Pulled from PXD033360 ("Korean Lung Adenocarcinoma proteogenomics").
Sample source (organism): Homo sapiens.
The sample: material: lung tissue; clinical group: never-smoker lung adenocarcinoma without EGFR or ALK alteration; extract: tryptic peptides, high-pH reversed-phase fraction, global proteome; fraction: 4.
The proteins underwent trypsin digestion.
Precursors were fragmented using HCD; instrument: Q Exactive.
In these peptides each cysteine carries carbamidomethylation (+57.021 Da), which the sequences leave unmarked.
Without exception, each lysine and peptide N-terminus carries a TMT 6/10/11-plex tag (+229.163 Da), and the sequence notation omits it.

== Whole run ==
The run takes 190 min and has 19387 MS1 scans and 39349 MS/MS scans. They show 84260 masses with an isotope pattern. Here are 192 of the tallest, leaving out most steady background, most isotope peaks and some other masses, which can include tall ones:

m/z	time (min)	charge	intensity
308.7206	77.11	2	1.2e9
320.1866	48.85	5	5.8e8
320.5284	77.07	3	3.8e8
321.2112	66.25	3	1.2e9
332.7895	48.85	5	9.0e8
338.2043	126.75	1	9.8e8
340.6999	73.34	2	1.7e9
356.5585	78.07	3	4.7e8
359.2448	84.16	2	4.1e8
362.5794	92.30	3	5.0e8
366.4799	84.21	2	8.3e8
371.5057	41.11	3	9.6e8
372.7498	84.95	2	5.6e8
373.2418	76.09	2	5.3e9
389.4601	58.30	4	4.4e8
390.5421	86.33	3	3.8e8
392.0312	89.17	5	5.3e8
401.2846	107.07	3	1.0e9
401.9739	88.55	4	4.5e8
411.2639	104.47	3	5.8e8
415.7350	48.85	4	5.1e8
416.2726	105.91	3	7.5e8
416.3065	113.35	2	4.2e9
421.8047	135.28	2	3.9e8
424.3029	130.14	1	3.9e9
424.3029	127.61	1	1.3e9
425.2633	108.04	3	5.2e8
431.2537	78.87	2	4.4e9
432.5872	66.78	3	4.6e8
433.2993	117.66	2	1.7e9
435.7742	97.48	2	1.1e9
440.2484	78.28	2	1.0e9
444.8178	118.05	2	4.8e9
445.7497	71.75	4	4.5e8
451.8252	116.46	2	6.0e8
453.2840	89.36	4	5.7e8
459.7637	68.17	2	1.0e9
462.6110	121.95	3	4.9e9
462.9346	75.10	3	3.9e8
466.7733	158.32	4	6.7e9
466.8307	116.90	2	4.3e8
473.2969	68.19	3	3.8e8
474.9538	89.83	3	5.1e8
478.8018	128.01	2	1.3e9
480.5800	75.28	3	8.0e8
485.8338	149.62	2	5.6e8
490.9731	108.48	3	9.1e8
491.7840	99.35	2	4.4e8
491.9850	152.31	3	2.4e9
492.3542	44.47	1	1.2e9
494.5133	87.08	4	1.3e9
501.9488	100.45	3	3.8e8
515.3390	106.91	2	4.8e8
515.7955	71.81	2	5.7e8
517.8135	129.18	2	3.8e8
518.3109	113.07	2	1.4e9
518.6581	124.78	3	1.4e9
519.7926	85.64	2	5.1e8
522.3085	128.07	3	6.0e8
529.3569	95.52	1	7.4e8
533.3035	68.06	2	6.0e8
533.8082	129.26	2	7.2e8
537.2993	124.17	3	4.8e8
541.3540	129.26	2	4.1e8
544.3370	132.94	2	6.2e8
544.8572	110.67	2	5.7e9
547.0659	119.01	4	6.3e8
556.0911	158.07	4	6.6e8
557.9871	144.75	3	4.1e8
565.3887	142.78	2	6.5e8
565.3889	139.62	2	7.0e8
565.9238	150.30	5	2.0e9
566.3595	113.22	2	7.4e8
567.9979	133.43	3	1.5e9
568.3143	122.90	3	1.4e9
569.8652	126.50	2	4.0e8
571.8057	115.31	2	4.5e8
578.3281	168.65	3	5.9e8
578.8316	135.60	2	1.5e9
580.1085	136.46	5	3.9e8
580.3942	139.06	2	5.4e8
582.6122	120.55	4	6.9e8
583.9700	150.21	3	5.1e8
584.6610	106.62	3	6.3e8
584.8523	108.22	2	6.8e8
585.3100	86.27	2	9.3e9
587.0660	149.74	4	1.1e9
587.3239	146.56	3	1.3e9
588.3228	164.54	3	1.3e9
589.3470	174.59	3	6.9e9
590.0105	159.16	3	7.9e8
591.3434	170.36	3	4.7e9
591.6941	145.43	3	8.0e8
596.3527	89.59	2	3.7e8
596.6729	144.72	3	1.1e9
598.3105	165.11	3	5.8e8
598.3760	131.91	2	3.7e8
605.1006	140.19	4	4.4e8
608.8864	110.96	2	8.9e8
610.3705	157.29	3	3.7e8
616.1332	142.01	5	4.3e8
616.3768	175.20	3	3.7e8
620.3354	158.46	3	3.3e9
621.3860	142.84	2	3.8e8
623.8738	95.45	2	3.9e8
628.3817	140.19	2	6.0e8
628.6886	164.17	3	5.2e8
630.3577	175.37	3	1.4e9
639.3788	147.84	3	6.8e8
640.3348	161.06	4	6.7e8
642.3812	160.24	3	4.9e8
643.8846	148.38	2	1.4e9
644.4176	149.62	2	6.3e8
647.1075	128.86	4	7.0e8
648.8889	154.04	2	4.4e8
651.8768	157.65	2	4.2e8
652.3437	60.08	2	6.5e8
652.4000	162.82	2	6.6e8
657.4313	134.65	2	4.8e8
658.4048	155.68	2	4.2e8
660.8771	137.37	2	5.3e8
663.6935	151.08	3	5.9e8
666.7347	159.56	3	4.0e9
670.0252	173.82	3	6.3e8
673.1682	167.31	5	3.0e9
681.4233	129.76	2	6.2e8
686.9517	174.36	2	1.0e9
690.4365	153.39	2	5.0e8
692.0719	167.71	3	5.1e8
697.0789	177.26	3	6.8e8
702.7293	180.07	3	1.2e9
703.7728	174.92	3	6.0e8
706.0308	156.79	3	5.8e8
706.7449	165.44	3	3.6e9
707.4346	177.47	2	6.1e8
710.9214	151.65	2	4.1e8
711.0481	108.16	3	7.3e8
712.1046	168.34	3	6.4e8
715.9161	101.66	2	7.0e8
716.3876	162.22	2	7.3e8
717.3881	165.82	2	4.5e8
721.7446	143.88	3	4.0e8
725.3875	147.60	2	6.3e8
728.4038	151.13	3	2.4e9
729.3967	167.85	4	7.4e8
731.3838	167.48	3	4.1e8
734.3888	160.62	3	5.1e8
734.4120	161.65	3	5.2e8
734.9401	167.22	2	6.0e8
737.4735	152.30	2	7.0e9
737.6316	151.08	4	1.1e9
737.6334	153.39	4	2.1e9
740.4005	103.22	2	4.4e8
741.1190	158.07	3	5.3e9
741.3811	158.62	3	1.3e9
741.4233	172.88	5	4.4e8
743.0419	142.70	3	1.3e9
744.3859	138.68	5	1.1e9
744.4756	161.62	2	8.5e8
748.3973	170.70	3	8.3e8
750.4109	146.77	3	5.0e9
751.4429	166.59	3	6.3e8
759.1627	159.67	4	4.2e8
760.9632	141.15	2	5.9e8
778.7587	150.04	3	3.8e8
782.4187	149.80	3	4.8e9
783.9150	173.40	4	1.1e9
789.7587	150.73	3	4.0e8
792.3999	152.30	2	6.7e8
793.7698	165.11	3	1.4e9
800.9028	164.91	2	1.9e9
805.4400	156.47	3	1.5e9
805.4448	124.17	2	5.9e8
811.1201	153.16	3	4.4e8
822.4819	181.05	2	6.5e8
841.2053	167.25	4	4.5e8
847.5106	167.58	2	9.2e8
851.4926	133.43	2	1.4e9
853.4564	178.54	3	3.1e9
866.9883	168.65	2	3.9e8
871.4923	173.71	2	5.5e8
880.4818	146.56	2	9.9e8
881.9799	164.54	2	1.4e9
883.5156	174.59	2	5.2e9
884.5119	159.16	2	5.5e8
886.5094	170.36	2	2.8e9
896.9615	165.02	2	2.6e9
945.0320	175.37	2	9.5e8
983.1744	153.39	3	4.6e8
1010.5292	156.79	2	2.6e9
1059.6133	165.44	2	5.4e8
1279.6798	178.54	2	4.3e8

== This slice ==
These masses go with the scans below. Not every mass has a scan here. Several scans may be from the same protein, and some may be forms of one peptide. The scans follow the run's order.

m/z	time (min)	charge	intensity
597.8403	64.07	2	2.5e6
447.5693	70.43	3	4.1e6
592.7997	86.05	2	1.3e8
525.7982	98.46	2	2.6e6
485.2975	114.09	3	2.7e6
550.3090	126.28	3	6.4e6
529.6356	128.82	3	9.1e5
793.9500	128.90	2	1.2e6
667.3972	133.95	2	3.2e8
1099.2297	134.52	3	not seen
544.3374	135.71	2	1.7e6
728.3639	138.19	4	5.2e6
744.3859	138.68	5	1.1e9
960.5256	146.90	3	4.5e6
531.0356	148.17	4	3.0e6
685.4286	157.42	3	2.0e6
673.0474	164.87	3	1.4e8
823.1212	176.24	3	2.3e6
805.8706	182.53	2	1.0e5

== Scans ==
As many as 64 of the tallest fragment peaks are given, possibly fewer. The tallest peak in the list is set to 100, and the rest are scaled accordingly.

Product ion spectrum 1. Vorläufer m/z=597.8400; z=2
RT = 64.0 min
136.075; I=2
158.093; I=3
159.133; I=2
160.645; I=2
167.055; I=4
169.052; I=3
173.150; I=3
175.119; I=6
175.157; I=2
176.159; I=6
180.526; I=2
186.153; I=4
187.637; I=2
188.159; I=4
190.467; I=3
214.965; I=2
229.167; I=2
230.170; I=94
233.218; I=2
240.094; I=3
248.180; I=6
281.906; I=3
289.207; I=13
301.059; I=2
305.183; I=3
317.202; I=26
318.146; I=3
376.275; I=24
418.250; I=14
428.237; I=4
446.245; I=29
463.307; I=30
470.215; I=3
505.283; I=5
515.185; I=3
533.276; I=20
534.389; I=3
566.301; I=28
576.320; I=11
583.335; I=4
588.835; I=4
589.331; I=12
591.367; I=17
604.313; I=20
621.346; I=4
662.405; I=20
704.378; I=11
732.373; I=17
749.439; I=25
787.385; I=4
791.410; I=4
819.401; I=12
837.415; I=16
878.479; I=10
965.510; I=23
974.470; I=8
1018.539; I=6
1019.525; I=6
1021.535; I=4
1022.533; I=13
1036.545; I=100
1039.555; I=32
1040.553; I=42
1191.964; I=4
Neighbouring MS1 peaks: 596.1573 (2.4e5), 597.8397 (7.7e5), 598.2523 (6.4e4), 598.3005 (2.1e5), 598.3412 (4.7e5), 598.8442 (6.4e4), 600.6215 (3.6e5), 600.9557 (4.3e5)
Best candidate: SESAQSK (confidence 99%)
Source protein: HLA class II histocompatibility antigen, DR beta 5 chain (HLA-DRB5, Q30154) (or a close relative)
Ions assigned:
376.28,y1
463.31,y2
591.37,y3
662.41,y4
749.44,y5
878.48,y6
317.20,b1
446.25,b2
533.28,b3
604.31,b4
732.37,b5
819.40,b6
428.24,b2-H2O
289.21,a1
418.25,a2
505.28,a3
576.32,a4
704.38,a5
791.41,a6
588.84,parent-H2O(2+)
589.33,parent-NH3(2+)
230.17,whole tag

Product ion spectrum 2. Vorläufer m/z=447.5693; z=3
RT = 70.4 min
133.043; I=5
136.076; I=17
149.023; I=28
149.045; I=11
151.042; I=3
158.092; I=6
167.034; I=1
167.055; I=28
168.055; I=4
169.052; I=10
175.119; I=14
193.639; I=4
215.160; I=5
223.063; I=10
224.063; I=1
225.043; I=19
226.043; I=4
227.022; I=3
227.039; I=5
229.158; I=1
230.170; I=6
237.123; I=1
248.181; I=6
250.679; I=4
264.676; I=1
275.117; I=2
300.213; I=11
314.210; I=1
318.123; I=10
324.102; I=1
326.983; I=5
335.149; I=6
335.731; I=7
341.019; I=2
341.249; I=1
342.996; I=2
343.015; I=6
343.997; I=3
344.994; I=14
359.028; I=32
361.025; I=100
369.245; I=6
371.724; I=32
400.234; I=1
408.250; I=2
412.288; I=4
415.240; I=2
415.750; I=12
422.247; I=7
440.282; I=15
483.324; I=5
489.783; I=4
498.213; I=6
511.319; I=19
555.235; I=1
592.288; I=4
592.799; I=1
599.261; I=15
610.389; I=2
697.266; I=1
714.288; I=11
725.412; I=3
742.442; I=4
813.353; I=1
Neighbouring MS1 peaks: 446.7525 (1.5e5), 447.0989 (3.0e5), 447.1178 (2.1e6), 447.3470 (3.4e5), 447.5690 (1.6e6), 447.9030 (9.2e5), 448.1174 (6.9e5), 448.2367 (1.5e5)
Best candidate: RAAVDTYCR (confidence 99%)
Source protein: HLA class II histocompatibility antigen, DR beta 5 chain (HLA-DRB5, Q30154) (or a close relative)
Ions assigned:
175.12,y1
335.15,y2
498.21,y3
599.26,y4
714.29,y5
813.35,y6
193.64,b1(2+)
229.16,b2(2+)
264.68,b3(2+)
314.21,b4(2+)
742.44,b5
371.72,b5(2+)
422.25,b6(2+)
158.09,y1-NH3
318.12,y2-NH3
697.27,y5-NH3
440.28,b2-NH3
511.32,b3-NH3
610.39,b4-NH3
725.41,b5-NH3
133.04,imm(C(cam))
136.08,imm(Y)
230.17,whole tag

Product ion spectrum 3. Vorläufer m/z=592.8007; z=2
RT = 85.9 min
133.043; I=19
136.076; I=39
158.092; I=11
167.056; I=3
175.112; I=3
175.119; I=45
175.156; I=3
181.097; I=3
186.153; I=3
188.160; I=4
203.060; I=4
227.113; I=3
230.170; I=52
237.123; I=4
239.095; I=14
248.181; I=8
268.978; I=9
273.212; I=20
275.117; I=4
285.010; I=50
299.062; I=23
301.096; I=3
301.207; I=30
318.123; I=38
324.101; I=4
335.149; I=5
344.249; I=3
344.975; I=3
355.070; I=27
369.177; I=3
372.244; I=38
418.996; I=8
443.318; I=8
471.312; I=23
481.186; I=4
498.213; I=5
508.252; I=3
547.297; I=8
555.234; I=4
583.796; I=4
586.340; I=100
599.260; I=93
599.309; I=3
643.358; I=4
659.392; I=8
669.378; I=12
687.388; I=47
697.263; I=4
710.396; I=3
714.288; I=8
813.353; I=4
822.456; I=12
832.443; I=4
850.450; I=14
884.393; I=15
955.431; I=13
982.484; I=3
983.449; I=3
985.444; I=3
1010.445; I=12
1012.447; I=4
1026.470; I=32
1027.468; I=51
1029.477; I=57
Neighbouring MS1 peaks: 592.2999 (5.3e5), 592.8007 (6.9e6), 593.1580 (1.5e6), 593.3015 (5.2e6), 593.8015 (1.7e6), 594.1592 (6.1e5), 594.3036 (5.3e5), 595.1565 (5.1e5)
Relative to scan 2, the neutral mass is about 156.10 Da lighter. The peaks in common include scan 2's y1, y2, y3, y4, y5 and y6. Shifted by that mass: scan 2's b5 to 586.34 (b4 here).
Best candidate: AAVDTYCR (confidence 99%)
Source protein: HLA class II histocompatibility antigen, DR beta 5 chain (HLA-DRB5, Q30154) (or a close relative)
Ions assigned:
175.12,y1
335.15,y2
498.21,y3
599.26,y4
714.29,y5
813.35,y6
884.39,y7
301.21,b1
372.24,b2
471.31,b3
586.34,b4
687.39,b5
850.45,b6
158.09,y1-NH3
318.12,y2-NH3
481.19,y3-NH3
697.26,y5-NH3
669.38,b5-H2O
832.44,b6-H2O
273.21,a1
344.25,a2
443.32,a3
659.39,a5
822.46,a6
583.80,parent-H2O(2+)
324.10,YC internal
133.04,imm(C(cam))
136.08,imm(Y)
230.17,whole tag

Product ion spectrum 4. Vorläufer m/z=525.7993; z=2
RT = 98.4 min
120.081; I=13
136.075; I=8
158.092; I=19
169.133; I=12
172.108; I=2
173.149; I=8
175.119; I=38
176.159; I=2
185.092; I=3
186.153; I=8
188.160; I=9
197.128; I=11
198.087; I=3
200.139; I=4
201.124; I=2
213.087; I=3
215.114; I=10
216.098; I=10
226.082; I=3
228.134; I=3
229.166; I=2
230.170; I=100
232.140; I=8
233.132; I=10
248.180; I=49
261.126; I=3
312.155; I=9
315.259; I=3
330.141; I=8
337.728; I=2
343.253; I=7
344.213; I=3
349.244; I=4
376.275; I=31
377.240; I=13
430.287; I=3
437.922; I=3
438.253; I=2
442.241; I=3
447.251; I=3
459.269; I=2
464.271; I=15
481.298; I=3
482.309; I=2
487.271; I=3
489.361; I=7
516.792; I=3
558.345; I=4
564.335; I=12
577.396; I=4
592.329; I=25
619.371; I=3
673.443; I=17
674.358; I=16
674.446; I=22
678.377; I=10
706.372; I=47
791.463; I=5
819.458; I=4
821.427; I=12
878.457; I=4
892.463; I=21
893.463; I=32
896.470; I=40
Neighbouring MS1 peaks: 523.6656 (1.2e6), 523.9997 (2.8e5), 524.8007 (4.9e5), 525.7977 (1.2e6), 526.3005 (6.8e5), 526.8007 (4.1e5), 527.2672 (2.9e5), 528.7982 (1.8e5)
Best candidate: FSQNIGR (confidence 99%)
Source protein: MRG/MORF4L-binding protein (MRGBP, Q9NV56)
Ions assigned:
175.12,y1
232.14,y2
459.27,y4
674.36,y6
377.24,b1
464.27,b2
592.33,b3
706.37,b4
819.46,b5
158.09,y1-NH3
215.11,y2-NH3
442.24,y4-NH3
349.24,a1
564.34,a3
678.38,a4
791.46,a5
516.79,parent-H2O(2+)
330.14,SQN internal
120.08,imm(F)
230.17,whole tag

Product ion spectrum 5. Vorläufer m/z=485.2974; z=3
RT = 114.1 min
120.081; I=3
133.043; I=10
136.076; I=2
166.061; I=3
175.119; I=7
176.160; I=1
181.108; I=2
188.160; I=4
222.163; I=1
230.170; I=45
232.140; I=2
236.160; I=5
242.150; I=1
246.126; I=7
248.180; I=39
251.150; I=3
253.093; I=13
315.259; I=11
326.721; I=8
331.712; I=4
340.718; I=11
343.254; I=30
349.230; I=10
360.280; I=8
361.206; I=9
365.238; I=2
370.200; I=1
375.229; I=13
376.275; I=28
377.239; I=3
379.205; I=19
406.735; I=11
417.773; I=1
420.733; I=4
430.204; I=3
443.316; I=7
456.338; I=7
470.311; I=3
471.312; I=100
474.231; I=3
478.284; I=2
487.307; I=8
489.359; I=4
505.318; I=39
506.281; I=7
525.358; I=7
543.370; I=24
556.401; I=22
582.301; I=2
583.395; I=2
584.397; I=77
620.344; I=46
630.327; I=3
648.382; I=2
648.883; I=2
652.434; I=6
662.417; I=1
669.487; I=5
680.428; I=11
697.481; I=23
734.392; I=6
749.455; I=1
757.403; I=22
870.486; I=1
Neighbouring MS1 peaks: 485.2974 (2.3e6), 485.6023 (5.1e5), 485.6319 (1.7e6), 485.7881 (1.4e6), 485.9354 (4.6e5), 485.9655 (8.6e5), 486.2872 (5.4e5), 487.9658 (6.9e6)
Best candidate: IQLIHDEK (confidence 99%)
Source protein: Protein AHNAK2 (AHNAK2, Q8IVF2)
Ions assigned:
376.28,y1
505.32,y2
620.34,y3
757.40,y4
379.21,y4(2+)
870.49,y5
343.25,b1
471.31,b2
584.40,b3
697.48,b4
417.77,b5(2+)
487.31,y2-H2O
370.20,y4-H2O(2+)
315.26,a1
443.32,a2
556.40,a3
669.49,a4
242.15,QL internal
251.15,IH internal
253.09,HD internal
230.17,whole tag

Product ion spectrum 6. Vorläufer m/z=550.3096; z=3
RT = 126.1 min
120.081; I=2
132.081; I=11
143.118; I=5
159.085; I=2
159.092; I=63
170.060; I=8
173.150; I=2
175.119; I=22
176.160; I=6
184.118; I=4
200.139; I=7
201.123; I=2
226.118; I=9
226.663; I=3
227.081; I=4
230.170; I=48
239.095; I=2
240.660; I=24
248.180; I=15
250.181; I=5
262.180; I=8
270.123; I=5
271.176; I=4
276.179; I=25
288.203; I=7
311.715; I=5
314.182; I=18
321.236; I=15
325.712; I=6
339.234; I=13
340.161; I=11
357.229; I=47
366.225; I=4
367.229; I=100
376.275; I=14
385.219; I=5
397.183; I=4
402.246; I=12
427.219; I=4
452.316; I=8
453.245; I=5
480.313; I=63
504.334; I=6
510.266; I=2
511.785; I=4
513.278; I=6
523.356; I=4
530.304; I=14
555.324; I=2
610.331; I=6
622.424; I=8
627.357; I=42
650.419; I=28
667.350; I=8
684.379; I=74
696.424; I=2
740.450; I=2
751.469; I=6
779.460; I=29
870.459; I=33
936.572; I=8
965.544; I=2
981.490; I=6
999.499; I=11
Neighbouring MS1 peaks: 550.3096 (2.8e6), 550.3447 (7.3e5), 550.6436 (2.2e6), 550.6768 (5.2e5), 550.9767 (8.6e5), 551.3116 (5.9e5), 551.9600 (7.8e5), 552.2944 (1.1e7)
Best candidate: HLAVEWGPQNIR (confidence 99%)
Source protein: Peroxisomal 2,4-dienoyl-CoA reductase [(3E)-enoyl-CoA-producing] (DECR2, Q9NUI1)
Ions assigned:
175.12,y1
288.20,y2
402.25,y3
530.30,y4
627.36,y5
314.18,y5(2+)
684.38,y6
870.46,y7
999.50,y8
367.23,b1
184.12,b1(2+)
480.31,b2
240.66,b2(2+)
276.18,b3(2+)
650.42,b4
325.71,b4(2+)
779.46,b5
965.54,b6
511.79,b7(2+)
271.18,y2-NH3
385.22,y3-NH3
513.28,y4-NH3
610.33,y5-NH3
667.35,y6-NH3
427.22,y7-NH3(2+)
981.49,y8-H2O
339.23,a1
452.32,a2
523.36,a3
622.42,a4
751.47,a5
226.12,PQ internal
340.16,PQN internal
397.18,GPQN internal
453.25,PQNI internal
159.09,imm(W)
230.17,whole tag

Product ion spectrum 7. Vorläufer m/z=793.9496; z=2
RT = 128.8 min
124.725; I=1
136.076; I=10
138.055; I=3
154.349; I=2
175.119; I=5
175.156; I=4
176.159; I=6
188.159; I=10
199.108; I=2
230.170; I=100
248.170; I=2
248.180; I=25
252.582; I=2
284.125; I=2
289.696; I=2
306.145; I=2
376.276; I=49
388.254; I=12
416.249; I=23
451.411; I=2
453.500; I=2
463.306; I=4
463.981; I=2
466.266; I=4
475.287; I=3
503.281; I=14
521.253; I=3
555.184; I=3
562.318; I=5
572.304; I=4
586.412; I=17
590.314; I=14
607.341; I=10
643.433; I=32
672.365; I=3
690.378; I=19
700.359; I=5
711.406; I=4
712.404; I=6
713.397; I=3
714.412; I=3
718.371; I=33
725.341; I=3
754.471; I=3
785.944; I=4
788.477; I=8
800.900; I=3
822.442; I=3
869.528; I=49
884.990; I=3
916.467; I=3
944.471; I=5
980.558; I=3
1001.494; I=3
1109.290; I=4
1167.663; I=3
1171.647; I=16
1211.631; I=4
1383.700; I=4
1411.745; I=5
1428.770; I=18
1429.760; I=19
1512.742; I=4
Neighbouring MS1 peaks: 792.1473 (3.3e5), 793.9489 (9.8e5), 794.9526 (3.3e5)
Best candidate: WSSQPEGPLK (confidence 99%)
Source protein: Protein AHNAK2 (AHNAK2, Q8IVF2)
Ions assigned:
376.28,y1
586.41,y3
643.43,y4
869.53,y6
1171.65,y9
416.25,b1
503.28,b2
590.31,b3
718.37,b4
944.47,b6
1001.49,b7
1211.63,b9
754.47,y5-H2O
980.56,y7-NH3
572.30,b3-H2O
700.36,b4-H2O
388.25,a1
475.29,a2
562.32,a3
690.38,a4
916.47,a6
284.13,PEG internal
230.17,whole tag

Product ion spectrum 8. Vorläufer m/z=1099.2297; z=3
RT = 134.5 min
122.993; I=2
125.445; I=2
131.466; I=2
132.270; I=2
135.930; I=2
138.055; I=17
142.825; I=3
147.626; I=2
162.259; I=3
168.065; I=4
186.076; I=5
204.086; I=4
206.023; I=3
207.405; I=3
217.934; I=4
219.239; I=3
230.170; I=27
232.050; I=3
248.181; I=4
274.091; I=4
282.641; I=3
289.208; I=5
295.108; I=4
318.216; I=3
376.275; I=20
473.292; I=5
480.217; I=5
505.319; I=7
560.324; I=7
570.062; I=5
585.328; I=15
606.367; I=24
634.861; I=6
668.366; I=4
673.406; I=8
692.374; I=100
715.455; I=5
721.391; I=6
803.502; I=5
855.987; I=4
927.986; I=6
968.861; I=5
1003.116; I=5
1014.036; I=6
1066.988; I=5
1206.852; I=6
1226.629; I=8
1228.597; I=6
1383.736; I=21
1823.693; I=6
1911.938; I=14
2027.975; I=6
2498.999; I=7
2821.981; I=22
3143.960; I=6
Best candidate: SGVSLPQRDVDPSLSSATAGGSFQDTEK picked at isotope +1 (confidence 80%); alternatively SGVSLPQRDVDPSLSSATAGGSFQ[+0.9840]DTEK (confidence 10%)
The extra dalton could be deamidation or an isotope peak.
Source protein: Protein AHNAK2 (AHNAK2, Q8IVF2)
Ions assigned (top candidate):
376.28,y1
505.32,y2
606.37,y3
721.39,y4
1911.94,y17
473.29,b3
560.32,b4
673.41,b5
585.33,b9(2+)
634.86,b10(2+)
1383.74,b11
692.37,b11(2+)
927.99,b16(2+)
1014.04,b18(2+)
289.21,a1
230.17,whole tag

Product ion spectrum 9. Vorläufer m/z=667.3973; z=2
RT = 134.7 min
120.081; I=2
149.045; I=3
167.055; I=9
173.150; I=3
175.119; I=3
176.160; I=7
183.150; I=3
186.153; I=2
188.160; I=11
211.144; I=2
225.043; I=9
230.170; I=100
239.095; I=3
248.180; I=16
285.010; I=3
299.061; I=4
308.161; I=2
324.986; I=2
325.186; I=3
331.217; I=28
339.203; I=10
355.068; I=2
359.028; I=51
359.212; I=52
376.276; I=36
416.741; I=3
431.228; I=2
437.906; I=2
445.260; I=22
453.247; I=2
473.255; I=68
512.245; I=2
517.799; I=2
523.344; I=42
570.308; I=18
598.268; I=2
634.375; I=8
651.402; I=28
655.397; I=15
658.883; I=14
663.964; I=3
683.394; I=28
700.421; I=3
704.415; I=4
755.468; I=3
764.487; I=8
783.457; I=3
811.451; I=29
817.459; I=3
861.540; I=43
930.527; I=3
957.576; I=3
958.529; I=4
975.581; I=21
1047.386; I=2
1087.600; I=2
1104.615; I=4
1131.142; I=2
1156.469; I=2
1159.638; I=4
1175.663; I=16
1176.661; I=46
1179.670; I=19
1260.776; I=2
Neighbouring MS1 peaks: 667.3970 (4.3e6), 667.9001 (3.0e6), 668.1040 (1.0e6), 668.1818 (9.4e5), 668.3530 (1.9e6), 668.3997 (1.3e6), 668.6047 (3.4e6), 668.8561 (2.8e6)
Best candidate: ENPLQFK (confidence 99%)
Source protein: Ezrin (EZR, P15311) (or a close relative)
Ions assigned:
376.28,y1
523.34,y2
651.40,y3
764.49,y4
861.54,y5
975.58,y6
359.21,b1
473.26,b2
570.31,b3
683.39,b4
811.45,b5
634.38,y3-NH3
331.22,a1
445.26,a2
655.40,a4
783.46,a5
658.88,parent-NH3(2+)
183.15,PL-CO internal
211.14,PL internal
325.19,NPL internal
339.20,PLQ internal
453.25,NPLQ internal
120.08,imm(F)
230.17,whole tag

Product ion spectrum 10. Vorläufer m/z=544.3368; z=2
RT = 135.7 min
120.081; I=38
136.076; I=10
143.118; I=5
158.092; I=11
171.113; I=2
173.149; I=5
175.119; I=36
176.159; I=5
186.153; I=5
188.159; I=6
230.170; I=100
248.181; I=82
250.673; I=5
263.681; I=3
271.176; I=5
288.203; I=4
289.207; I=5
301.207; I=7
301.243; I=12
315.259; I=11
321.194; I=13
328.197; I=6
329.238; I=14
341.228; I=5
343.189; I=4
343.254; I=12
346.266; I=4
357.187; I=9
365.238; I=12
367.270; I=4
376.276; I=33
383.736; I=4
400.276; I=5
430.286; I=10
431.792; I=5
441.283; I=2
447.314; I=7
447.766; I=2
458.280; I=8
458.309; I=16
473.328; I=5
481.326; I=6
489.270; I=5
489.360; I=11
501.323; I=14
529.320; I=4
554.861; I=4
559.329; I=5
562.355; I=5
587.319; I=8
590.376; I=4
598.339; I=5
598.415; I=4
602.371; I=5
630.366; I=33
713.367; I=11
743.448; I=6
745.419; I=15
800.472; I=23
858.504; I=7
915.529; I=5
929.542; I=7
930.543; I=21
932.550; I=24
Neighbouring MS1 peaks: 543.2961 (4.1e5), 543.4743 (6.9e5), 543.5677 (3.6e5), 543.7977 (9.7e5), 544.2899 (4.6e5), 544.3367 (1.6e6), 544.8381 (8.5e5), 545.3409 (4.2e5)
Best candidate: LSAELGLR (confidence 99%)
Source protein: Carbohydrate sulfotransferase 3 (CHST3, Q7LGC8)
Ions assigned:
175.12,y1
288.20,y2
458.31,y4
745.42,y7
343.25,b1
430.29,b2
501.32,b3
630.37,b4
743.45,b5
800.47,b6
158.09,y1-NH3
271.18,y2-NH3
328.20,y3-NH3
441.28,y4-NH3
315.26,a1
473.33,a3
602.37,a4
230.17,whole tag

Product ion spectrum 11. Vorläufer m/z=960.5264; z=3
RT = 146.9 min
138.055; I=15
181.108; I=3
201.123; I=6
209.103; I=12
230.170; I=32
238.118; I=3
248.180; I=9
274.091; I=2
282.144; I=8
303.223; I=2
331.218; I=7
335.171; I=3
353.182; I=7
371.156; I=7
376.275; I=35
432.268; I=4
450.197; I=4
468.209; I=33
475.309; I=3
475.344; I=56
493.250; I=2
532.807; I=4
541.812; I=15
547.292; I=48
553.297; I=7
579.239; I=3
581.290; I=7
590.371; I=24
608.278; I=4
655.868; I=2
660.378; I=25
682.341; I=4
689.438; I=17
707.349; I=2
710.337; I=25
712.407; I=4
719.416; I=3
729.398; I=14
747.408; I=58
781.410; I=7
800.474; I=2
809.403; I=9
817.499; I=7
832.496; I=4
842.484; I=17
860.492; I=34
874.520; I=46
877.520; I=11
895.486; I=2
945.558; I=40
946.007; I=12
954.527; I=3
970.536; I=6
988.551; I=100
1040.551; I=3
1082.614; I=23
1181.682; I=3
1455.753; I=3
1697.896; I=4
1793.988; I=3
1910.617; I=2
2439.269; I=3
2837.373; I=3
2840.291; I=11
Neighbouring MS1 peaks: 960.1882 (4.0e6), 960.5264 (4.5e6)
Best candidate: TTDLSIQPPSADLEVHAGQVDVK picked at isotope +1 (confidence 99%)
Source protein: Protein AHNAK2 (AHNAK2, Q8IVF2)
Ions assigned:
376.28,y1
475.34,y2
590.37,y3
689.44,y4
817.50,y5
874.52,y6
945.56,y7
1082.61,y8
541.81,y8(2+)
1181.68,y9
655.87,y10(2+)
712.41,y11(2+)
946.01,y16(2+)
331.22,b1
432.27,b2
547.29,b3
660.38,b4
747.41,b5
860.49,b6
988.55,b7
1455.75,b12
800.47,y5-NH3
532.81,y8-H2O(2+)
729.40,b5-H2O
842.48,b6-H2O
970.54,b7-H2O
303.22,a1
719.42,a5
832.50,a6
181.11,HA-CO internal
201.12,LS internal
209.10,HA internal
282.14,PPS internal
353.18,PPSA internal
371.16,PSAD internal
468.21,PPSAD internal
581.29,PPSADL internal
230.17,whole tag

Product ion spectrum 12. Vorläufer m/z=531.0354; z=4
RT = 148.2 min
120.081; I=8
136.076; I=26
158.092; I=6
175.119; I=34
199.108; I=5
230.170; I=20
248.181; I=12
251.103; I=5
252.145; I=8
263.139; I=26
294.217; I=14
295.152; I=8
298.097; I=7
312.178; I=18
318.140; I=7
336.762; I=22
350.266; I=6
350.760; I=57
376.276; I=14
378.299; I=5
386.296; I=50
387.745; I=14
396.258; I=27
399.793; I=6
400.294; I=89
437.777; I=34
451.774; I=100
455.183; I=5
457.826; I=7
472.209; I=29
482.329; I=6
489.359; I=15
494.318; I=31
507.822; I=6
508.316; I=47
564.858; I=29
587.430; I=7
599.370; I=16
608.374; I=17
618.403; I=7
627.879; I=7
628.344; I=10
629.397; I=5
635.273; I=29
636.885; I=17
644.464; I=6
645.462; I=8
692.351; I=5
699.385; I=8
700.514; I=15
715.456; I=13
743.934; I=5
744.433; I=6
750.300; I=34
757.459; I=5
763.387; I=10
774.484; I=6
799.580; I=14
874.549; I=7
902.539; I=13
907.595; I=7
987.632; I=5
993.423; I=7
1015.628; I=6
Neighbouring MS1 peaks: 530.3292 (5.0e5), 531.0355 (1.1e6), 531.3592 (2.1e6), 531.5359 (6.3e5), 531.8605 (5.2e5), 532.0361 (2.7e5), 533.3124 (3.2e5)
Best candidate: RLFQQILSGVDYCHR (confidence 99%)
Source protein: 5'-AMP-activated protein kinase catalytic subunit alpha-1 (PRKAA1, Q13131)
Ions assigned:
175.12,y1
312.18,y2
472.21,y3
635.27,y4
318.14,y4(2+)
750.30,y5
993.42,y8
774.48,b4
387.75,b4(2+)
902.54,b5
451.77,b5(2+)
1015.63,b6
508.32,b6(2+)
564.86,b7(2+)
608.37,b8(2+)
636.89,b9(2+)
743.93,b11(2+)
158.09,y1-NH3
295.15,y2-NH3
455.18,y3-NH3
482.33,b2-NH3
629.40,b3-NH3
757.46,b4-NH3
599.37,b8-H2O(2+)
627.88,b9-H2O(2+)
874.55,a5
987.63,a6
298.10,CH internal
120.08,imm(F)
136.08,imm(Y)
230.17,whole tag
744.43,b11(2+) isotope

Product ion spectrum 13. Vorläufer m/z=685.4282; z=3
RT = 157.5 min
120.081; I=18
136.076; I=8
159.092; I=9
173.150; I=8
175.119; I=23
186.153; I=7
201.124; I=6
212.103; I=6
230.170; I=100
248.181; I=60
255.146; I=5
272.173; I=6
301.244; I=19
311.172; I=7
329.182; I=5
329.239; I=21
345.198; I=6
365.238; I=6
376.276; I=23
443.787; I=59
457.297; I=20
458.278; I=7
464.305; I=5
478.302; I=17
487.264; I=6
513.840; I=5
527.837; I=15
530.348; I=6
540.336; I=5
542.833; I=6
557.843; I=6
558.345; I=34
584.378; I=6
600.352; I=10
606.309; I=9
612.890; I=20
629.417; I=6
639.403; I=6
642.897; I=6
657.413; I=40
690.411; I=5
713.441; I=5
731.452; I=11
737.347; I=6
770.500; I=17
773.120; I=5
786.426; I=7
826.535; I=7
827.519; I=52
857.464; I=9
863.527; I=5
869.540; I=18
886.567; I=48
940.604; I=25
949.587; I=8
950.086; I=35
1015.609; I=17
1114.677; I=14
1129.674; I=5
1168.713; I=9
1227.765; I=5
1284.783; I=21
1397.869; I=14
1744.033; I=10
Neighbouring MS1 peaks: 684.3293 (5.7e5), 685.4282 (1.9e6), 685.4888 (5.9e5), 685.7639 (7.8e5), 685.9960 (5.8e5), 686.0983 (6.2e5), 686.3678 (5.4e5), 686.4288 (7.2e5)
Best candidate: VQTVLGLVEPSKLGR (confidence 99%)
Source protein: N-acetyltaurine hydrolase (PTER, Q96BW5)
Ions assigned:
175.12,y1
886.57,y6
443.79,y6(2+)
1015.61,y7
1114.68,y8
557.84,y8(2+)
1227.77,y9
1284.78,y10
642.90,y10(2+)
1397.87,y11
863.53,y14(2+)
329.24,b1
457.30,b2
558.35,b3
657.41,b4
770.50,b5
827.52,b6
940.60,b7
1168.71,b9
869.54,y6-NH3
540.34,b3-H2O
639.40,b4-H2O
301.24,a1
530.35,a3
629.42,a4
201.12,TV internal
311.17,QTV-H2O internal
329.18,QTV internal
230.17,whole tag

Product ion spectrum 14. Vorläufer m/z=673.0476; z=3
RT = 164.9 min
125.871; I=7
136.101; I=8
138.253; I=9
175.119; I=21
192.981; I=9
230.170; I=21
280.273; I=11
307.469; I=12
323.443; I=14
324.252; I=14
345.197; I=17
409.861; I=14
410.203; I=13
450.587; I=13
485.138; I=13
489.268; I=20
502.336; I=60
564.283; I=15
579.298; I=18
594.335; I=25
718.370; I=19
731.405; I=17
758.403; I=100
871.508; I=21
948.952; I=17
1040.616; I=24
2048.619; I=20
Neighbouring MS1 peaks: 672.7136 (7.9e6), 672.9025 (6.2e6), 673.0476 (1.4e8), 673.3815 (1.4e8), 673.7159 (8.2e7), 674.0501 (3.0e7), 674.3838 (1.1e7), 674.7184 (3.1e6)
Best candidate: DFSRLEPLVNDLTLR (confidence 99%)
Source protein: Inhibitor of nuclear factor kappa-B kinase-interacting protein (IKBIP, Q70UQ0)
Ions assigned:
175.12,y1
502.34,y4
731.41,y6
1040.62,y9
345.20,b1
579.30,b3
489.27,b6(2+)
594.34,b8(2+)
758.40,b11(2+)
718.37,b4-NH3
230.17,whole tag

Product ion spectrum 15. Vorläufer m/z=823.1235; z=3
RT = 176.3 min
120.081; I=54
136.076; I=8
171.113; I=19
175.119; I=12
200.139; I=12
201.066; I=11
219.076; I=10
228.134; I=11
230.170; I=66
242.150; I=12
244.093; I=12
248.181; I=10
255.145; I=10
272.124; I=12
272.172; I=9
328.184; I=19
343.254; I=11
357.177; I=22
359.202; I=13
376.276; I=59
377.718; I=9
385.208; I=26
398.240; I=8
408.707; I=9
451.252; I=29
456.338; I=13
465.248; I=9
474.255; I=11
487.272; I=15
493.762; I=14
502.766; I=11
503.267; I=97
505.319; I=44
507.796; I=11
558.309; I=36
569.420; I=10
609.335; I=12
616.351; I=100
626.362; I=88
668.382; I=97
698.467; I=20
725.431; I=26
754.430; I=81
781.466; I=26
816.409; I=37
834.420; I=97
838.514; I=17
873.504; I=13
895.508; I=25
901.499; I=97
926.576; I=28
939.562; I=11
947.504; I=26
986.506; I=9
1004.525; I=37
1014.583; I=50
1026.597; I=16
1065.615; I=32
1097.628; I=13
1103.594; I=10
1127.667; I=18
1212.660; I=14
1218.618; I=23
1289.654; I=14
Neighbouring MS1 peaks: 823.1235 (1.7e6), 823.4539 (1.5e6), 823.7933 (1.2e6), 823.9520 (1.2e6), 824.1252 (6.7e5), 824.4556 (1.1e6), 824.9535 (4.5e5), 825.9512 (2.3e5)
Best candidate: GTDLW[+31.9898]LGVDALGLNIYEK (confidence 90%)
Source protein: Ezrin (EZR, P15311)
Ions assigned:
376.28,y1
505.32,y2
668.38,y3
781.47,y4
895.51,y5
1065.62,y7
503.27,b3
616.35,b4
834.42,b5
947.50,b6
1004.53,b7
1103.59,b8
1218.62,b9
1289.65,b10
816.41,b5-H2O
986.51,b7-H2O
171.11,LG internal
200.14,LN-CO internal
228.13,LN internal
242.15,ALG internal
272.12,GVD internal
357.18,DALG internal
385.21,LGVD internal
398.24,LGLN internal
136.08,imm(Y)
230.17,whole tag

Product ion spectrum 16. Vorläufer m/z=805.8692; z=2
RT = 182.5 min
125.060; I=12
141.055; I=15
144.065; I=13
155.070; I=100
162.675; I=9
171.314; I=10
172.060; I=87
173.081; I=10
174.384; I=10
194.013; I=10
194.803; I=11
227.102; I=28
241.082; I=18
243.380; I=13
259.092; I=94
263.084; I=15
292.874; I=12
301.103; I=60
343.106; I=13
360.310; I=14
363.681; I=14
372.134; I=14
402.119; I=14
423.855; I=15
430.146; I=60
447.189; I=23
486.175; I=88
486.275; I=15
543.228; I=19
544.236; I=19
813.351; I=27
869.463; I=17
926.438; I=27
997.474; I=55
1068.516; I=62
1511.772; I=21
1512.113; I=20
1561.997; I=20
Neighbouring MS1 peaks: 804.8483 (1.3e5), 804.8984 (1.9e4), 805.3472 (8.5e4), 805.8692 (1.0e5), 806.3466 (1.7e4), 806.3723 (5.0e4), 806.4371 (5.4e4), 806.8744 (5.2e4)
Best candidate: no confident match

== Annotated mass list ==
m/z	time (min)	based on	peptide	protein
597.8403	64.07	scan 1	SESAQSK	HLA-DRB5 (or a close relative)
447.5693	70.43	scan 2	RAAVDTYCR	HLA-DRB5 (or a close relative)
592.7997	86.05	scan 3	AAVDTYCR	HLA-DRB5 (or a close relative)
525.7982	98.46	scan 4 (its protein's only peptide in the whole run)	FSQNIGR	MRGBP (rests on one peptide)
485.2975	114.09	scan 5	IQLIHDEK	AHNAK2
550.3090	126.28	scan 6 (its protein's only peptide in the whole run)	HLAVEWGPQNIR	DECR2 (rests on one peptide)
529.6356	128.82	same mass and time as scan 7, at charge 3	WSSQPEGPLK	AHNAK2
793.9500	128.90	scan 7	WSSQPEGPLK	AHNAK2
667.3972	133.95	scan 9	ENPLQFK	EZR (or a close relative)
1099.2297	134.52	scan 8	SGVSLPQRDVDPSLSSATAGGSFQDTEK picked at isotope +1 (uncertain)	AHNAK2
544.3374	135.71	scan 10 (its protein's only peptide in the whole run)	LSAELGLR	CHST3 (rests on one peptide)
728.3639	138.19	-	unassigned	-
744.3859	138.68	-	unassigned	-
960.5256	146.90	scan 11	TTDLSIQPPSADLEVHAGQVDVK picked at isotope +1	AHNAK2
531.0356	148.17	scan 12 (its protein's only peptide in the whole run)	RLFQQILSGVDYCHR	PRKAA1 (rests on one peptide)
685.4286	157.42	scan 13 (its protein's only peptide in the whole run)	VQTVLGLVEPSKLGR	PTER (rests on one peptide)
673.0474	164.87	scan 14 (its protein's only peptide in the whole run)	DFSRLEPLVNDLTLR	IKBIP (rests on one peptide)
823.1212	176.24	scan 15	GTDLW[+31.9898]LGVDALGLNIYEK	EZR
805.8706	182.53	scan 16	unassigned	-

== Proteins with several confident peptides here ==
- Scans 1, 2 and 3: 3 peptides of HLA class II histocompatibility antigen, DR beta 5 chain (HLA-DRB5, Q30154). These scans cover residues 101-109 and 221-227 of its 266 residues. Each could also come from a close relative.
- Scans 5, 7, 8 and 11: 4 peptides of Protein AHNAK2 (AHNAK2, Q8IVF2). These scans cover residues 648-655, 1208-1230, 5036-5063 and 5347-5356 of its 5795 residues.
- Scans 9 and 15: 2 peptides of Ezrin (EZR, P15311). These scans cover residues 73-79 and 213-230 of its 586 residues. 1 of the peptides could also come from a close relative.